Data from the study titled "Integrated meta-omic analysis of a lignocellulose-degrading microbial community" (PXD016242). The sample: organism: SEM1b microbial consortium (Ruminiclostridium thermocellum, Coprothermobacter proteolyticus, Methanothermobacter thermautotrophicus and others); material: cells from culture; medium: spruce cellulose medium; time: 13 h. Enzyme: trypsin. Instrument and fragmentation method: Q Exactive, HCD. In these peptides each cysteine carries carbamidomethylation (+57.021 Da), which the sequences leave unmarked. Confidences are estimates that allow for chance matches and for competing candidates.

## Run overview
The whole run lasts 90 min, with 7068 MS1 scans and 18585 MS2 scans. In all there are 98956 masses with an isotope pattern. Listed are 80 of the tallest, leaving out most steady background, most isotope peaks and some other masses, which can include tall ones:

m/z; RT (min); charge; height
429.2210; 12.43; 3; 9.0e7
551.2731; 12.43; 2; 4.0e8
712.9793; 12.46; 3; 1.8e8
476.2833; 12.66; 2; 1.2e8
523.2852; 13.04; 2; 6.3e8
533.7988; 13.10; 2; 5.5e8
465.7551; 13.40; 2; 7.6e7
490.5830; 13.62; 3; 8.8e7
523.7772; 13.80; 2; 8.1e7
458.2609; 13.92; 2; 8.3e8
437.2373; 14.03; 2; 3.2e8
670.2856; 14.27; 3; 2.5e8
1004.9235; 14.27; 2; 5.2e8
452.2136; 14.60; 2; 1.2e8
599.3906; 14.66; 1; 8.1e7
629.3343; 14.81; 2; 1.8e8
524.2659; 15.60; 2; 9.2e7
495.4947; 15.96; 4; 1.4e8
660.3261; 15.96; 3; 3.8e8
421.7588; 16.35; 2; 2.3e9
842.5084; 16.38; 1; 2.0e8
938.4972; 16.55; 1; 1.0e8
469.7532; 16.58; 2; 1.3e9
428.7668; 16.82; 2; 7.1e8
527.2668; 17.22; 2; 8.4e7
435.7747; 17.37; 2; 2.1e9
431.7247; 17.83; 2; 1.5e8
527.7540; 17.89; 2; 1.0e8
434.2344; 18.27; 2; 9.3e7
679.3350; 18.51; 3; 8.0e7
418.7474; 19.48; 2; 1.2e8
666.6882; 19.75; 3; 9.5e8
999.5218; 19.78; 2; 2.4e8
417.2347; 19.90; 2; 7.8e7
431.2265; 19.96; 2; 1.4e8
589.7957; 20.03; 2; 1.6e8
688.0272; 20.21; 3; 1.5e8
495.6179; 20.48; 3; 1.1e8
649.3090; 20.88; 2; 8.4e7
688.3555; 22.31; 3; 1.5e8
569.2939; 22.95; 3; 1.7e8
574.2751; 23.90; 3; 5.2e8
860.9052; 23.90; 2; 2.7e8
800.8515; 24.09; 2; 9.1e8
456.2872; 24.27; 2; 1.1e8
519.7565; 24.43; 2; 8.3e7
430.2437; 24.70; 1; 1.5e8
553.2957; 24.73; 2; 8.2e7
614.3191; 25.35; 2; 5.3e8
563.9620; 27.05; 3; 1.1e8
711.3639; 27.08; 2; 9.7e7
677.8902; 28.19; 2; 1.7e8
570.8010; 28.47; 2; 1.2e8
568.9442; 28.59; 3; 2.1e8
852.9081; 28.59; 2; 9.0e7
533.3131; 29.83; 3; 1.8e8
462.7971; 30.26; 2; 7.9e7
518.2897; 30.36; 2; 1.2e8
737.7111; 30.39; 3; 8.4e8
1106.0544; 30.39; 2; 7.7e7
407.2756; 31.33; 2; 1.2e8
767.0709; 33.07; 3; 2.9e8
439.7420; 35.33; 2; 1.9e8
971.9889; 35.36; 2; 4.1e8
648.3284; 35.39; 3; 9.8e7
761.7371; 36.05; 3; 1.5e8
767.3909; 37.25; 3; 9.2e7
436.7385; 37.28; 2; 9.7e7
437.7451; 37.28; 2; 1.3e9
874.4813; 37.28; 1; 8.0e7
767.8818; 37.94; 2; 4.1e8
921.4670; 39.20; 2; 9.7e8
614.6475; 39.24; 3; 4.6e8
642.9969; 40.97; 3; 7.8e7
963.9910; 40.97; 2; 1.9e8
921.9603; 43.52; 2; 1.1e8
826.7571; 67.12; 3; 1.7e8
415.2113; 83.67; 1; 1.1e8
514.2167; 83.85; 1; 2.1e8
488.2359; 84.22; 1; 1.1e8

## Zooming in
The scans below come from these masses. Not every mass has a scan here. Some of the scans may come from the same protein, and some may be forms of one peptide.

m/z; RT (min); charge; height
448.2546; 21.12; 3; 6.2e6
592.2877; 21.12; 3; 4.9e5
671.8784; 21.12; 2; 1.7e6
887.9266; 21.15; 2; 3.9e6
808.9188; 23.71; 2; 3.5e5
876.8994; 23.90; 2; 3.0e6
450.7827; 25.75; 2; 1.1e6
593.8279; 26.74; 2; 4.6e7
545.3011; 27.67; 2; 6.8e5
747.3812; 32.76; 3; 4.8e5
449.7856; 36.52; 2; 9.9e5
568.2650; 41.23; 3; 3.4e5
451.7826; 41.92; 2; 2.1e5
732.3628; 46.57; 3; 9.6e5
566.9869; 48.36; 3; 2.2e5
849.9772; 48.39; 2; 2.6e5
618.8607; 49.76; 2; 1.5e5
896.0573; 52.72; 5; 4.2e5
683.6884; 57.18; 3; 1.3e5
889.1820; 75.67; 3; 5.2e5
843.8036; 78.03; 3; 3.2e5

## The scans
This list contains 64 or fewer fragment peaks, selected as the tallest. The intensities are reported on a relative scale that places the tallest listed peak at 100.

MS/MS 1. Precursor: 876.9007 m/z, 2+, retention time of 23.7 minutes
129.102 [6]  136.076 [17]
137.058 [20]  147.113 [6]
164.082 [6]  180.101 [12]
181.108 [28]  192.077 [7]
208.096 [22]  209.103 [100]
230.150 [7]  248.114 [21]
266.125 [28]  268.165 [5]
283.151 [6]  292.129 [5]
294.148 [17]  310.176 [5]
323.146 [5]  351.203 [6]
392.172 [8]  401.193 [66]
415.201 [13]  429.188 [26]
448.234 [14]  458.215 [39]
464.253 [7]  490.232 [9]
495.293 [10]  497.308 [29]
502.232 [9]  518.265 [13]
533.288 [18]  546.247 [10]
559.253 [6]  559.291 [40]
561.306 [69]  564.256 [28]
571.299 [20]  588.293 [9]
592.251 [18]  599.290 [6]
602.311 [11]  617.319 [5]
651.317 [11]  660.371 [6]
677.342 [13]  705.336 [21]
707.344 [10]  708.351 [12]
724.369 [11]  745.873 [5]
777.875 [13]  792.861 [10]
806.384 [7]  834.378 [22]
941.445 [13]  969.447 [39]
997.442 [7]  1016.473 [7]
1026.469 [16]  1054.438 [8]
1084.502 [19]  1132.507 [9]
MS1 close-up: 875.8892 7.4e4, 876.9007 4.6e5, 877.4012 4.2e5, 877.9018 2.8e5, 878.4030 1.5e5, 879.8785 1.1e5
Fragment annotation: none
First choice: not identified

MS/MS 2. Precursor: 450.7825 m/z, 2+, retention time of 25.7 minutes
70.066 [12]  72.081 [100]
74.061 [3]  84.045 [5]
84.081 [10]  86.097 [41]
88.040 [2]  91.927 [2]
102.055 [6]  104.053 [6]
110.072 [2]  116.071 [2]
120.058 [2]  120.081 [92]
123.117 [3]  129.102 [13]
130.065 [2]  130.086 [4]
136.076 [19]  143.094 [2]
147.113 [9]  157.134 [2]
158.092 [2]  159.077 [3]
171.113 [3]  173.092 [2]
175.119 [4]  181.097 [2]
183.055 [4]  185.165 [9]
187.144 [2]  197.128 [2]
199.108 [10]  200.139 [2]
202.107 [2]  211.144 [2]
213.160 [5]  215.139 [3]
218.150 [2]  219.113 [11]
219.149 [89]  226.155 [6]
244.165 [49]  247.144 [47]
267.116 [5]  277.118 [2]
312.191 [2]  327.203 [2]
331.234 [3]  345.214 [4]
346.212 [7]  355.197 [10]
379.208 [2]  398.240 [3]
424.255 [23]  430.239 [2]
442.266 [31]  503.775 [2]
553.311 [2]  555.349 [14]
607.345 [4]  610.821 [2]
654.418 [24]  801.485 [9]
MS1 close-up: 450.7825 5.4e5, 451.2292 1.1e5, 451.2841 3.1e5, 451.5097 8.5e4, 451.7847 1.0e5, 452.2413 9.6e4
Fragment annotation: 72.081 is immonium V, 120.081 is immonium F, 219.149 is a2, 244.165 is y2, 247.144 is b2, 86.097 is immonium L/I, 442.266 is y4, 654.418 is y6, 424.255 is y4-H2O, 555.349 is y5, 129.102 is y1-H2O, 70.066 is immonium P, 84.081 is immonium K-NH3, 199.108 is int. PT, 147.113 is y1, 185.165 is int. VI-CO, 801.485 is y7, 346.212 is b3, 226.155 is y2-H2O, 213.160 is int. VI, 130.086 is y1-NH3, 345.214 is y3, 171.113 is int. PT-CO, 74.061 is immonium T, 312.191 is int. IPT, 327.203 is y3-H2O, 181.097 is int. PT-H2O, 211.144 is int. IP
First choice: VFVIPTPK (confidence 99%)

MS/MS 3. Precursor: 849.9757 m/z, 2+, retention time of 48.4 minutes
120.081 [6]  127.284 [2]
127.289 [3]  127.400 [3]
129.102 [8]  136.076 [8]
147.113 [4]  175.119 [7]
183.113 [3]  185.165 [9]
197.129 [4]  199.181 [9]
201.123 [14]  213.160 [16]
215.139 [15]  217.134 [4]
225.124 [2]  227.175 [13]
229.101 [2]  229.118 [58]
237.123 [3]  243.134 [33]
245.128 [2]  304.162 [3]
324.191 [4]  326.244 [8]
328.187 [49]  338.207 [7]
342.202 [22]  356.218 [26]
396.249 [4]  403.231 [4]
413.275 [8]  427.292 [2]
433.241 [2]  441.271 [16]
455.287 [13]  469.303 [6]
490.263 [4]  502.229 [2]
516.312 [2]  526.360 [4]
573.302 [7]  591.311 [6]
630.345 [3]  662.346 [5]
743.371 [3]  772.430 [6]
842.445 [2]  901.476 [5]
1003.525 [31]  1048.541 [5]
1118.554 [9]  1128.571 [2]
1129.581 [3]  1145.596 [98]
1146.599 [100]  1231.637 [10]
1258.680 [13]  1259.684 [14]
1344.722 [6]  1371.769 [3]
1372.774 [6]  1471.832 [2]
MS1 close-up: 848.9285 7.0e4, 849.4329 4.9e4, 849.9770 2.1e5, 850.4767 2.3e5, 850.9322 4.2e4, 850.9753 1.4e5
Fragment annotation: 1146.599 is y9 iso1, 1145.596 is y9, 229.118 is b2, 328.187 is b3, 342.202 is int. EVL, 441.271 is b4, 1259.684 is y10 iso1, 201.123 is a2, 455.287 is int. EVLL, 1258.680 is y10, 326.244 is int. VLL, 413.275 is a4, 573.302 is y9^2+, 175.119 is y1, 772.430 is y6, 120.081 is immonium F, 1048.541 is y8, 901.476 is y7, 403.231 is y3, 324.191 is int. EVL-H2O, 1371.769 is y11, 743.371 is int. PFEQQL, 304.162 is y2, 516.312 is y4, 1128.571 is y9-NH3, 502.229 is int. PFEQ
First choice: VEVLLPFEQQLVER (confidence 99%)

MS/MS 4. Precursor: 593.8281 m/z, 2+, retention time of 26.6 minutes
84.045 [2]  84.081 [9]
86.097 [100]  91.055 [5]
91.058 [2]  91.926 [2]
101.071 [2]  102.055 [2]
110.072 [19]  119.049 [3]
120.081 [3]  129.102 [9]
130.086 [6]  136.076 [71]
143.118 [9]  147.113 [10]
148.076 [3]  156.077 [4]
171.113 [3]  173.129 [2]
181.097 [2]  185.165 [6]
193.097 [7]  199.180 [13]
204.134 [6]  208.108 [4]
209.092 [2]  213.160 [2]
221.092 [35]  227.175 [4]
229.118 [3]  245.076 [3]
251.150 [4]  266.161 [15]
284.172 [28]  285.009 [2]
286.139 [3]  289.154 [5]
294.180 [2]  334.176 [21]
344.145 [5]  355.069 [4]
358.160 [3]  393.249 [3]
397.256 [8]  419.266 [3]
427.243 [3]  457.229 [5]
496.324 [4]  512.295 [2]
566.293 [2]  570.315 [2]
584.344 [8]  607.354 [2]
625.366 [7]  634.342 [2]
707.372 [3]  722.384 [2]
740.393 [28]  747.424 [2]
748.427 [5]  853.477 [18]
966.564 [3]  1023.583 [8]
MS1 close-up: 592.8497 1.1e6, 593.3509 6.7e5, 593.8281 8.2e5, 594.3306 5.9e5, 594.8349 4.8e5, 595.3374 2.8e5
Fragment annotation: 86.097 is immonium L/I, 136.076 is immonium Y, 221.092 is b2, 284.172 is y2, 740.393 is y6, 334.176 is b3, 110.072 is immonium H, 853.477 is y7, 266.161 is y2-H2O, 199.180 is int. LI-CO, 147.113 is y1, 143.118 is int. GL-CO, 84.081 is immonium K-NH3, 129.102 is y1-H2O, 1023.583 is y9, 397.256 is y3, 193.097 is a2, 625.366 is y5, 130.086 is y1-NH3, 185.165 is int. VI-CO, 457.229 is int. IDEV, 344.145 is int. DEV, 251.150 is int. IH, 227.175 is int. LI, 496.324 is y4, 229.118 is int. ID, 427.243 is y7^2+, 171.113 is int. GL, 966.564 is y8, 245.076 is int. DE, 358.160 is int. IDE, 84.045 is immonium E-H2O, 722.384 is y6-H2O, 512.295 is y9^2+, 213.160 is int. VI, 102.055 is immonium E, 607.354 is y5-H2O
First choice: YGLIDEVIHK (confidence 99%)

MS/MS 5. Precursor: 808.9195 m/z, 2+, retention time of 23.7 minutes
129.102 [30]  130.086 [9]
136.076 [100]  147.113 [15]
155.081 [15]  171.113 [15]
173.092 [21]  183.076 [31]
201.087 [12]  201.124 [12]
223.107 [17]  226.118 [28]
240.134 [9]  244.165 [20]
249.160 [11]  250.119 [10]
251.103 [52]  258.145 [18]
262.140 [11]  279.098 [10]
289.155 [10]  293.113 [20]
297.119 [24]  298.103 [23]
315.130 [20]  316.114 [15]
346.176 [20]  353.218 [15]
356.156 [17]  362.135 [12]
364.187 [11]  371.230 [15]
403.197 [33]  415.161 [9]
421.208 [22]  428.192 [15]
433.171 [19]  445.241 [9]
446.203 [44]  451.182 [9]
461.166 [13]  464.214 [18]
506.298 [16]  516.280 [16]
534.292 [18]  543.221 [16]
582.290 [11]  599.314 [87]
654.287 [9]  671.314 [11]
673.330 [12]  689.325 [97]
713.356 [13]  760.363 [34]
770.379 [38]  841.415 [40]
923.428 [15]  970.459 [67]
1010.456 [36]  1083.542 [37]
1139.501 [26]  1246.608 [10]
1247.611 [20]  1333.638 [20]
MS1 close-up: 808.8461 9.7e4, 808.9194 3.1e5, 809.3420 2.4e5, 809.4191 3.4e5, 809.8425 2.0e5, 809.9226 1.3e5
Fragment annotation: 136.076 is immonium Y, 599.314 is y6, 970.459 is y10, 841.415 is y9, 770.379 is y8, 1083.542 is y11, 129.102 is y1-H2O, 421.208 is y9^2+, 244.165 is y2, 1333.638 is y13, 346.176 is int. ISY-H2O, 258.145 is int. GIS, 534.292 is b5, 356.156 is int. NPGS, 516.280 is b5-H2O, 506.298 is a5, 371.230 is b4, 353.218 is b4-H2O, 147.113 is y1, 171.113 is b2, 713.356 is y7, 582.290 is y6-NH3, 364.187 is int. ISY, 1246.608 is y12, 240.134 is int. GIS-H2O, 130.086 is y1-NH3, 445.241 is y4
First choice: LGISYIEAGNPGSNPK (confidence 99%)

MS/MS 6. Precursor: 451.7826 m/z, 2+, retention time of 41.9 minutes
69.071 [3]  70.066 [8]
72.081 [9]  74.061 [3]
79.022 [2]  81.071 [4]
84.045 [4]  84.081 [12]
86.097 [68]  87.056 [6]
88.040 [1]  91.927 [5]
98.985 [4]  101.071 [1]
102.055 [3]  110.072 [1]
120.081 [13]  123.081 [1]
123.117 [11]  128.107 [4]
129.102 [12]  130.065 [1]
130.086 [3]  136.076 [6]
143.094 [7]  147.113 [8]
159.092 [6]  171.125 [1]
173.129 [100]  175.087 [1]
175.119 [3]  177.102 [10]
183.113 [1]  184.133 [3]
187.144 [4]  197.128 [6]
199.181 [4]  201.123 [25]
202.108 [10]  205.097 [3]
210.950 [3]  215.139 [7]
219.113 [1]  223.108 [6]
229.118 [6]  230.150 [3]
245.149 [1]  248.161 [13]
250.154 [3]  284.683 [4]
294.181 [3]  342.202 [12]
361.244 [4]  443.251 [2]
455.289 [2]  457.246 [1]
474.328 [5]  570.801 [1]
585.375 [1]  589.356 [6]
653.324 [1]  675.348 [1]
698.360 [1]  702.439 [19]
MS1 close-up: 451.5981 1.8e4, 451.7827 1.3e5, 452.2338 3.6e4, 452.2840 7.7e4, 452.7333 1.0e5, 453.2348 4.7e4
Fragment annotation: 173.129 is a2, 86.097 is immonium L/I, 201.123 is b2, 702.439 is y6, 248.161 is y2, 84.081 is immonium K-NH3, 129.102 is y1-H2O, 342.202 is int. ILD, 147.113 is y1, 215.139 is int. IT, 589.356 is y5, 197.128 is int. IT-H2O, 229.118 is int. LD, 474.328 is y4, 361.244 is y3, 187.144 is int. IT-CO, 130.086 is y1-NH3, 74.061 is immonium T, 230.150 is y2-H2O, 443.251 is int. DLIT, 455.289 is int. ILDL, 183.113 is b2-H2O, 88.040 is immonium D
First choice: SILDLITK (confidence 50%); SILDIITK (confidence 50%)

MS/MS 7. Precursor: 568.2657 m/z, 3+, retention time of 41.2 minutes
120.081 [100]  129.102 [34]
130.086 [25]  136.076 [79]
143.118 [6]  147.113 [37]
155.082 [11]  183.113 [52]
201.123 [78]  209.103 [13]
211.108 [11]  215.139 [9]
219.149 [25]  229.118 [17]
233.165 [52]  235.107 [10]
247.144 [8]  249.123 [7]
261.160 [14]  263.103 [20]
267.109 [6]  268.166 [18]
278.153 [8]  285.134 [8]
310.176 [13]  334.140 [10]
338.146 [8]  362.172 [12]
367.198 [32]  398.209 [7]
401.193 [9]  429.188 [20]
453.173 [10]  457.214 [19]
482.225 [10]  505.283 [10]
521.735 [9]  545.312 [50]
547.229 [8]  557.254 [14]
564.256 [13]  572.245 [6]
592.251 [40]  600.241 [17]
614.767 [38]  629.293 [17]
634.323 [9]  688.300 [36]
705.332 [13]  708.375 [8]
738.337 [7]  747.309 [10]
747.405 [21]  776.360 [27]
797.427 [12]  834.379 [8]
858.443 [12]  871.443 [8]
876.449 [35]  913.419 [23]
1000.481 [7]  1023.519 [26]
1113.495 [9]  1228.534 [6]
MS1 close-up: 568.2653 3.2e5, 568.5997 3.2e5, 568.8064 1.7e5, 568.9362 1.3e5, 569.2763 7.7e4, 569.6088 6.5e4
Fragment annotation: 120.081 is immonium F, 136.076 is immonium Y, 201.123 is a2, 614.767 is y10^2+, 147.113 is y1, 688.300 is y11^2+, 129.102 is y1-H2O, 367.198 is y3, 776.360 is y6, 130.086 is y1-NH3, 219.149 is int. VF-CO, 913.419 is y7, 263.103 is int. FD, 457.214 is y7^2+, 229.118 is b2, 629.293 is y5, 557.254 is y9^2+, 310.176 is y2, 362.172 is int. VFD, 211.108 is b2-H2O, 482.225 is y4, 334.140 is int. FDA, 235.107 is int. FD-CO, 453.173 is int. DAEH, 1113.495 is y9, 521.735 is y8^2+, 547.229 is int. HFFD, 338.146 is int. AEH, 285.134 is int. HF, 247.144 is int. VF, 1228.534 is y10, 267.109 is int. EH
First choice: EVVFDAEHFFDGYK (confidence 99%)

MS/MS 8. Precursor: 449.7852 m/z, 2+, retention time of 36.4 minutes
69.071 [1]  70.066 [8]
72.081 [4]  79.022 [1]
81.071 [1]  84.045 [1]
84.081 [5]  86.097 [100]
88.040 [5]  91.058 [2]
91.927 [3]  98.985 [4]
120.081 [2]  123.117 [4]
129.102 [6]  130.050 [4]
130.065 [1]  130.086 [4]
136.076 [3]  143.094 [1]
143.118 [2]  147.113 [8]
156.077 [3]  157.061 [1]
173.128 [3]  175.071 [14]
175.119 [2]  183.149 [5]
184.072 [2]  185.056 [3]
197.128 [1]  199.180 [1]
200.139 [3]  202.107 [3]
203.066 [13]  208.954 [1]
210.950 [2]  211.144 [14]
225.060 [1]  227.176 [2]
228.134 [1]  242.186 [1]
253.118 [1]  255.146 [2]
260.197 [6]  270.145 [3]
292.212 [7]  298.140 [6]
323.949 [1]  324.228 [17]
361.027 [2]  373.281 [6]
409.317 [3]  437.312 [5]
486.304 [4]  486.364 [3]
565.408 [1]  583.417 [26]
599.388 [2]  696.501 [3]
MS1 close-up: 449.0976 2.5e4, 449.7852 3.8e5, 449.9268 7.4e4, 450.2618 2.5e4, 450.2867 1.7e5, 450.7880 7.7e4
Fragment annotation: 86.097 is immonium L/I, 583.417 is y5, 324.228 is int. LPL, 211.144 is int. LP, 175.071 is a2, 203.066 is b2, 70.066 is immonium P, 147.113 is y1, 292.212 is y5^2+, 129.102 is y1-H2O, 373.281 is y3, 260.197 is y2, 298.140 is b3-H2O, 88.040 is a1, 183.149 is int. LP-CO, 437.312 is int. LPLL, 84.081 is immonium K-NH3, 130.086 is y1-NH3, 185.056 is b2-H2O, 696.501 is y6, 486.364 is y4, 227.176 is int. LL, 242.186 is y2-H2O, 199.180 is int. LL-CO
First choice: DSLPLLLK (confidence 99%)

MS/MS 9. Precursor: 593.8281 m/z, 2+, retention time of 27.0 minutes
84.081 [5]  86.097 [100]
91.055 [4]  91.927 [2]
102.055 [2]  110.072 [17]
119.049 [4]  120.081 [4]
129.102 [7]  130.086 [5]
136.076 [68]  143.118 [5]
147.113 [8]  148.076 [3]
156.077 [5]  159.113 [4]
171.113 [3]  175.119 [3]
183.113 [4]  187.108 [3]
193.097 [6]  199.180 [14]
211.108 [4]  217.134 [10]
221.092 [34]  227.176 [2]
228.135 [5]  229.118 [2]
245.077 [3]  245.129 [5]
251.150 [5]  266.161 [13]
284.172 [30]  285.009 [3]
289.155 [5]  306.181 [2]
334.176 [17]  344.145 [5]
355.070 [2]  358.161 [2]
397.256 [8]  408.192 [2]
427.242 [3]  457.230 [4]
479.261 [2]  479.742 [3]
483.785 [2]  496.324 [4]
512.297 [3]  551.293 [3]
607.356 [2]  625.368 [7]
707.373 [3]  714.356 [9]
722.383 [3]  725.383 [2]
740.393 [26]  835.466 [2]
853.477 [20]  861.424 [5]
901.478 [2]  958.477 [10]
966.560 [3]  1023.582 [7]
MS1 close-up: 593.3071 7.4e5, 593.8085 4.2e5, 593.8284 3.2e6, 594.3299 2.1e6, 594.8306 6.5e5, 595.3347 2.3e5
Same precursor as scan 4 and at about the same time. Shared peaks include scan 4's y4, y5, y6, y7, y7^2+, y8, y9 and y9^2+.
Fragment annotation: 86.097 is immonium L/I, 136.076 is immonium Y, 221.092 is b2, 284.172 is y2, 740.393 is y6, 853.477 is y7, 334.176 is b3, 110.072 is immonium H, 199.180 is int. LI-CO, 266.161 is y2-H2O, 147.113 is y1, 397.256 is y3, 129.102 is y1-H2O, 1023.582 is y9, 625.368 is y5, 193.097 is a2, 251.150 is int. IH, 344.145 is int. DEV, 130.086 is y1-NH3, 143.118 is int. GL-CO, 84.081 is immonium K-NH3, 457.230 is int. IDEV, 496.324 is y4, 427.242 is y7^2+, 171.113 is int. GL, 722.383 is y6-H2O, 966.560 is y8, 512.297 is y9^2+, 245.077 is int. DE, 227.176 is int. LI, 358.161 is int. IDE, 229.118 is int. ID, 483.785 is y8^2+, 835.466 is y7-H2O, 102.055 is immonium E, 479.261 is int. EVIH, 607.356 is y5-H2O, 306.181 is a3
First choice: YGLIDEVIHK (confidence 99%)

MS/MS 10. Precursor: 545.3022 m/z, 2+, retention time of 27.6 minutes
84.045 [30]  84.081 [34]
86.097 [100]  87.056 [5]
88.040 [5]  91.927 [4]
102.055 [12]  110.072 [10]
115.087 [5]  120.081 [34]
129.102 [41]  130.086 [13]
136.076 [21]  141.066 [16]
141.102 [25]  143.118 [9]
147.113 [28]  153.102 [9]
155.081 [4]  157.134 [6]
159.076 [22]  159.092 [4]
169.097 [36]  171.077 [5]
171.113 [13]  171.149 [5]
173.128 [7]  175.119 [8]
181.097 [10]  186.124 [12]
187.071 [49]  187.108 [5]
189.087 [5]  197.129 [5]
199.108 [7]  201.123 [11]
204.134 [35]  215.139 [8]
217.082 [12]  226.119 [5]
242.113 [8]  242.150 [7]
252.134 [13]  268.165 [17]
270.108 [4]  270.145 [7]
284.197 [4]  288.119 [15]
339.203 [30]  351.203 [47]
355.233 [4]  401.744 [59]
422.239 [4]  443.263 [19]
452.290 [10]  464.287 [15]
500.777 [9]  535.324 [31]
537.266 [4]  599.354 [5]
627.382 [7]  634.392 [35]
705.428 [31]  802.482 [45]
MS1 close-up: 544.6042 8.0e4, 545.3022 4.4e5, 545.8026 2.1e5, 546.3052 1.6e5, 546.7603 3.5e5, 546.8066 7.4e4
Fragment annotation: 86.097 is immonium L/I, 401.744 is y8^2+, 187.071 is b2, 351.203 is y3, 802.482 is y8, 129.102 is y1-H2O, 169.097 is int. PA, 204.134 is y2, 634.392 is y6, 120.081 is immonium F, 84.081 is immonium K-NH3, 535.324 is y5, 705.428 is y7, 339.203 is int. PAVA, 147.113 is y1, 141.102 is int. PA-CO, 159.076 is a2, 443.263 is y9-H2O^2+, 268.165 is y5^2+, 288.119 is b3, 464.287 is y4, 171.113 is int. AV, 252.134 is int. TPA-H2O, 130.086 is y1-NH3, 186.124 is y2-H2O, 217.082 is int. DT, 181.097 is int. TP-H2O, 452.290 is int. PAVAI, 143.118 is int. AV-CO, 500.777 is y10-H2O^2+, 199.108 is int. TP, 242.150 is int. AVA, 270.145 is int. TPA, 189.087 is int. DT-CO, 187.108 is y2-NH3, 88.040 is immonium D, 599.354 is int. PAVAIF, 537.266 is b6-H2O, 270.108 is b3-H2O, 284.197 is int. VAI, 355.233 is int. AVAI
First choice: ADTPAVAIFGK (confidence 99%)

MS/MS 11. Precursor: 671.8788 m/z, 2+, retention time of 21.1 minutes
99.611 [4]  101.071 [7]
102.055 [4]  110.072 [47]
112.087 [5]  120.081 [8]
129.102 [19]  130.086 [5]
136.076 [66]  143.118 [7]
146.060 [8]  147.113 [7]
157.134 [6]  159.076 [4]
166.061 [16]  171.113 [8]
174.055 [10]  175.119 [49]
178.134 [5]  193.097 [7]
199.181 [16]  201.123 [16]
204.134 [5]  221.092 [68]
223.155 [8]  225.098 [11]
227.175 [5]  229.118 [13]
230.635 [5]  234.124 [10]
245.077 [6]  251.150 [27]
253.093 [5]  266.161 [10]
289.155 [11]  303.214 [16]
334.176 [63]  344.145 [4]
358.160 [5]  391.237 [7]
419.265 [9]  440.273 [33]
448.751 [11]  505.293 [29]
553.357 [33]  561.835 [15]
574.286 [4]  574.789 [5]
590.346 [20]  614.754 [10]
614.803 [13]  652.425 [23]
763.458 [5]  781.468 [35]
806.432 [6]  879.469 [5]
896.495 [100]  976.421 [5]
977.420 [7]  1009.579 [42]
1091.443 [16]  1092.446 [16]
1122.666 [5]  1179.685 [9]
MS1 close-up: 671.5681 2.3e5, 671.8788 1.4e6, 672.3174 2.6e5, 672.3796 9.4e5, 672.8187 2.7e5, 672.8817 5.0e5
Against scan 4, this peptide measures about 156.10 Da heavier. The peaks in common include that scan's b2 and b3. Moved by the same mass: that scan's y1 to 303.214 (y2 here), y2 to 440.273 (y3 here), y3 to 553.357 (y4 here), y4 to 652.425 (y5 here), y5 to 781.468 (y6 here).
Fragment annotation: 896.495 is y7, 221.092 is b2, 136.076 is immonium Y, 334.176 is b3, 175.119 is y1, 110.072 is immonium H, 1009.579 is y8, 781.468 is y6, 440.273 is y3, 553.357 is y4, 505.293 is y8^2+, 251.150 is int. IH, 652.425 is y5, 590.346 is y10^2+, 199.181 is int. LI-CO, 303.214 is y2, 201.123 is int. ID-CO, 561.835 is y9^2+, 229.118 is int. ID, 448.751 is y7^2+, 266.161 is int. HK, 1179.685 is y10, 223.155 is int. IH-CO, 171.113 is int. GL, 391.237 is y6^2+, 143.118 is int. GL-CO, 193.097 is a2, 245.077 is int. DE, 879.469 is y7-NH3, 1122.666 is y9, 112.087 is immonium R-NH3, 358.160 is int. IDE, 227.175 is int. LI, 763.458 is y6-H2O, 102.055 is immonium E, 344.145 is int. DEV
First choice: YGLIDEVIHKR (confidence 99%)

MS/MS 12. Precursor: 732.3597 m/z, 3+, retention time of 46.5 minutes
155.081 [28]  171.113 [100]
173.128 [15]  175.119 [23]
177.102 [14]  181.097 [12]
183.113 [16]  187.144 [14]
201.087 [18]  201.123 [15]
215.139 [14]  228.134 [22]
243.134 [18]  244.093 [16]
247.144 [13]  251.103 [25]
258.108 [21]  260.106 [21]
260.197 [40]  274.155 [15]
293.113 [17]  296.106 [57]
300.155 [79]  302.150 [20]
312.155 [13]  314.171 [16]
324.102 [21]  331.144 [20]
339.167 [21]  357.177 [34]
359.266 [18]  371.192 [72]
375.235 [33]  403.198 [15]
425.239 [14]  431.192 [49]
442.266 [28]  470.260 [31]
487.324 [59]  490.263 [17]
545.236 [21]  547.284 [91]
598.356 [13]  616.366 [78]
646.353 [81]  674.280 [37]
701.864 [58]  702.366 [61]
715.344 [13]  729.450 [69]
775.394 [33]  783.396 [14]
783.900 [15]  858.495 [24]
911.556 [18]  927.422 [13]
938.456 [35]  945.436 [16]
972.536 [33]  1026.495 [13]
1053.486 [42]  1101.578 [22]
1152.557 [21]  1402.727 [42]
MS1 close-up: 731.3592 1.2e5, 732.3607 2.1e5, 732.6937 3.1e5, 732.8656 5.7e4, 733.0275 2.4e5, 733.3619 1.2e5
Fragment annotation: none
First choice: unassigned

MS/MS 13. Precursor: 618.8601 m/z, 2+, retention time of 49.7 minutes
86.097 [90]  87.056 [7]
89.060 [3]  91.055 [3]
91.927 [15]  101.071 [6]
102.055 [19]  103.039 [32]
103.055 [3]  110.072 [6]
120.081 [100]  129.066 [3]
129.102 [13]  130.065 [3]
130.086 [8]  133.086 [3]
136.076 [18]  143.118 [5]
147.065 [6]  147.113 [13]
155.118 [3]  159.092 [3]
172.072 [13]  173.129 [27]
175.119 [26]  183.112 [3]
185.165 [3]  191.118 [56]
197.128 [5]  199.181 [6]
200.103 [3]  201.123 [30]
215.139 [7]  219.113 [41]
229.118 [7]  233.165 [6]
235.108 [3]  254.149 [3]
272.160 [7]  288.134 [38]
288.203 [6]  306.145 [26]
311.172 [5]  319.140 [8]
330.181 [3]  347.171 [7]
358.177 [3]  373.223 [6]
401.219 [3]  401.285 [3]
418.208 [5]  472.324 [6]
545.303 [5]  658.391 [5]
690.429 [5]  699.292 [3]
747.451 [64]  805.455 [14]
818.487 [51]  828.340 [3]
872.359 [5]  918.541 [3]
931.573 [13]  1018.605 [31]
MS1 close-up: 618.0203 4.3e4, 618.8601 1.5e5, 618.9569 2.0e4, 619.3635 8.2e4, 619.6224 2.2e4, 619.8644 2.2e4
Fragment annotation: 120.081 is immonium F, 86.097 is immonium L/I, 747.451 is y7, 191.118 is a2, 818.487 is y8, 219.113 is b2, 288.134 is b3-H2O, 1018.605 is y10, 201.123 is int. SL, 173.129 is int. SL-CO, 175.119 is y1, 306.145 is b3, 931.573 is y9, 347.171 is int. AGAF, 272.160 is int. SLA, 288.203 is y2, 472.324 is y4, 101.071 is int. AG-CO, 690.429 is y6, 129.066 is int. AG, 183.112 is int. SL-H2O, 235.108 is int. FS, 200.103 is int. AGA, 401.285 is y3, 254.149 is int. SLA-H2O, 401.219 is b4-H2O
First choice: AFSLAGAFAIIR (confidence 99%)

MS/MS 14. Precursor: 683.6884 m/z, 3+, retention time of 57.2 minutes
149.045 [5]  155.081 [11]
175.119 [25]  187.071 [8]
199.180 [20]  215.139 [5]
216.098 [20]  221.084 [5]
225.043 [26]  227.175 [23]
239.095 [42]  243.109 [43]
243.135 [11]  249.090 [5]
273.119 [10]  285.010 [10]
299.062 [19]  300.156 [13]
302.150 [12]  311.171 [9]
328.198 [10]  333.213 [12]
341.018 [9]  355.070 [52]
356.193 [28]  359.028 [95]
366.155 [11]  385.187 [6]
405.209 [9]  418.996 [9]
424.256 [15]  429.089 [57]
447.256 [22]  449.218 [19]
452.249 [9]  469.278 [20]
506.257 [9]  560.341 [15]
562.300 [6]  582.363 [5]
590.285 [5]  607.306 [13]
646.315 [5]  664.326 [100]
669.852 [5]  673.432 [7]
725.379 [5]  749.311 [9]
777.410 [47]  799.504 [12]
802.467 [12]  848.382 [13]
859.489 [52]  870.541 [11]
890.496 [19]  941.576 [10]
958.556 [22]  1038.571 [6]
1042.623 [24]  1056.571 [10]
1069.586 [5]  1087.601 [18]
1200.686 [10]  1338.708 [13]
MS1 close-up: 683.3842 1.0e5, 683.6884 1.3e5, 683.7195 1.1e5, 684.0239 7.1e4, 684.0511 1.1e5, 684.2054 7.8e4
Fragment annotation: none
First choice: unidentified
Part of the spectrum fits: SQGVETM(ox)VLEVGELLNSVK (3+), giving 216.098 is b2, 273.119 is b3, 333.213 is y3, 447.256 is y4, 560.341 is y5, 749.311 is b7, 802.467 is y7, 848.382 is b8, 859.489 is y8, 958.556 is y9, 1087.601 is y10, 1200.686 is y11

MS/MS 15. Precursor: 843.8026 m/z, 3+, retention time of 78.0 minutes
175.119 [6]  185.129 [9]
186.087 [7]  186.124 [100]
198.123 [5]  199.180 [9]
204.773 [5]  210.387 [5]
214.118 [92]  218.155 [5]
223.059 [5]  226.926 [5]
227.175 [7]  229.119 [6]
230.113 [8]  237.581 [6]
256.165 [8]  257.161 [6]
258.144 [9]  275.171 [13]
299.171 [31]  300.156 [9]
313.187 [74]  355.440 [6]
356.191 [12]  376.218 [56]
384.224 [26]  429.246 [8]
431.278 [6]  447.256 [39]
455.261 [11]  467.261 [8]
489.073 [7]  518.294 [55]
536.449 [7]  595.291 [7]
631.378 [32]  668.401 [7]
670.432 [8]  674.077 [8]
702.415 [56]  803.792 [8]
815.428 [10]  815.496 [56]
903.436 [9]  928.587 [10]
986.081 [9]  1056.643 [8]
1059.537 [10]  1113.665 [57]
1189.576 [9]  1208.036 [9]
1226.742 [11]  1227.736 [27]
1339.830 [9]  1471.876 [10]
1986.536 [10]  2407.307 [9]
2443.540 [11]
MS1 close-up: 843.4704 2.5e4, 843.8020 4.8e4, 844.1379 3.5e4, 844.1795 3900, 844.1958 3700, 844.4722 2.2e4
Fragment annotation: none
First choice: no peptide assigned

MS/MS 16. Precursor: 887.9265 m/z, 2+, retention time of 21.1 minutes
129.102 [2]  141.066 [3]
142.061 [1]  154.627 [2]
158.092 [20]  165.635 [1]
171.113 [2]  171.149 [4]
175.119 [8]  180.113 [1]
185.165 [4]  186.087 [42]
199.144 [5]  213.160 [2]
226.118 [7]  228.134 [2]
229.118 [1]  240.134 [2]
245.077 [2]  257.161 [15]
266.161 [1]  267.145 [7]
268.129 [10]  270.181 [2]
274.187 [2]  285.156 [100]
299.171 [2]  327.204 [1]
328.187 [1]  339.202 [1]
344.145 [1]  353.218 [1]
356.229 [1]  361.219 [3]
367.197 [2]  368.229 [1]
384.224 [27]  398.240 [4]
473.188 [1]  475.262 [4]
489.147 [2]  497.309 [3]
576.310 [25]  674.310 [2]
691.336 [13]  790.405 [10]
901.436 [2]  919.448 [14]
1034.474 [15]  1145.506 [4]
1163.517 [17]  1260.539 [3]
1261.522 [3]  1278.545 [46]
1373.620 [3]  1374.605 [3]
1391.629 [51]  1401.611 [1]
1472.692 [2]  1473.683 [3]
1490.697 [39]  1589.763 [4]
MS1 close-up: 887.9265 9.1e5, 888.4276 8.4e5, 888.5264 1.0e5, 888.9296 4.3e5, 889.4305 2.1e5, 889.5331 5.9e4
Fragment annotation: 285.156 is b3, 1391.629 is y12, 1278.545 is y11, 186.087 is b2, 1490.697 is y13, 384.224 is b4, 576.310 is y5, 158.092 is a2, 1163.517 is y10, 257.161 is a3, 1034.474 is y9, 919.448 is y8, 691.336 is y6, 268.129 is b3-NH3, 790.405 is y7, 175.119 is y1, 267.145 is b3-H2O, 199.144 is int. VV, 1145.506 is y10-H2O, 171.149 is int. VV-CO, 1589.763 is y14, 185.165 is int. VI-CO, 475.262 is y4, 1261.522 is y11-NH3, 1260.539 is y11-H2O, 361.219 is y3, 1374.605 is y12-NH3, 1473.683 is y13-NH3, 497.309 is b5, 1373.620 is y12-H2O, 367.197 is b4-NH3, 274.187 is y2, 1472.692 is y13-H2O, 245.077 is int. DE, 213.160 is int. VI, 171.113 is int. AV, 901.436 is y8-H2O, 489.147 is int. DEDE, 674.310 is y6-NH3, 270.181 is int. AVV, 328.187 is int. VID, 473.188 is int. IDED, 356.229 is a4, 344.145 is int. DEV, 229.118 is int. ID
First choice: NAVVIDEDEVDTNSVR (confidence 99%)

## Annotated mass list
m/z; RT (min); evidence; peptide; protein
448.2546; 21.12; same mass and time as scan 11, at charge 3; YGLIDEVIHKR; clpP
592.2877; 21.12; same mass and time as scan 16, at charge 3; NAVVIDEDEVDTNSVR; greA
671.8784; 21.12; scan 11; YGLIDEVIHKR; clpP
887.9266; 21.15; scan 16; NAVVIDEDEVDTNSVR; greA
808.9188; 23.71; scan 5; LGISYIEAGNPGSNPK; Citramalate synthase (A3DIE2)
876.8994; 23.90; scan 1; not assigned; -
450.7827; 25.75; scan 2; VFVIPTPK; Uncharacterized protein (B5Y7M3)
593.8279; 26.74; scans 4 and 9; YGLIDEVIHK; clpP
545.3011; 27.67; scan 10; ADTPAVAIFGK; Citramalate synthase (A3DIE2)
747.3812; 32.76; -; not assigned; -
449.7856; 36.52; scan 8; DSLPLLLK; Uncharacterized protein (B5Y7M3)
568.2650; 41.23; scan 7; EVVFDAEHFFDGYK; Citramalate synthase (A3DIE2)
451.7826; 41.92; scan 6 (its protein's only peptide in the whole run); SILDLITK (I or L uncertain); DUF1573 domain-containing protein (A3DGC6) (rests on one peptide)
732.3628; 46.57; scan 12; not assigned; -
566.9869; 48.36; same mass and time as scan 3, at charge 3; VEVLLPFEQQLVER; Uncharacterized protein (B5Y7M3)
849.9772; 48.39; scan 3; VEVLLPFEQQLVER; Uncharacterized protein (B5Y7M3)
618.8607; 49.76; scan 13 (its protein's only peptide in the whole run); AFSLAGAFAIIR; DUF4956 domain-containing protein (A3DC01) (rests on one peptide)
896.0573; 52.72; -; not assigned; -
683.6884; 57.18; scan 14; not assigned; -
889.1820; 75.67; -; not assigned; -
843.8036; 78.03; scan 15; not assigned; -

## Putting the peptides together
- Scans 2, 3 and 8: 3 peptides of Uncharacterized protein (COPRO5265_0403, B5Y7M3, Coprothermobacter proteolyticus). These scans cover residues 56-63, 82-95 and 107-114 of its 152 residues.
- Scans 4, 9 and 11: 2 peptides of ATP-dependent Clp protease proteolytic subunit (clpP, F4LVU6, Tepidanaerobacter acetatoxydans). These scans cover residues 183-193 of its 194 residues.
- Scans 5, 7 and 10: 3 peptides of Citramalate synthase (Cthe_2519, A3DIE2, Acetivibrio thermocellus). These scans cover residues 50-65, 108-118 and 152-165 of its 539 residues.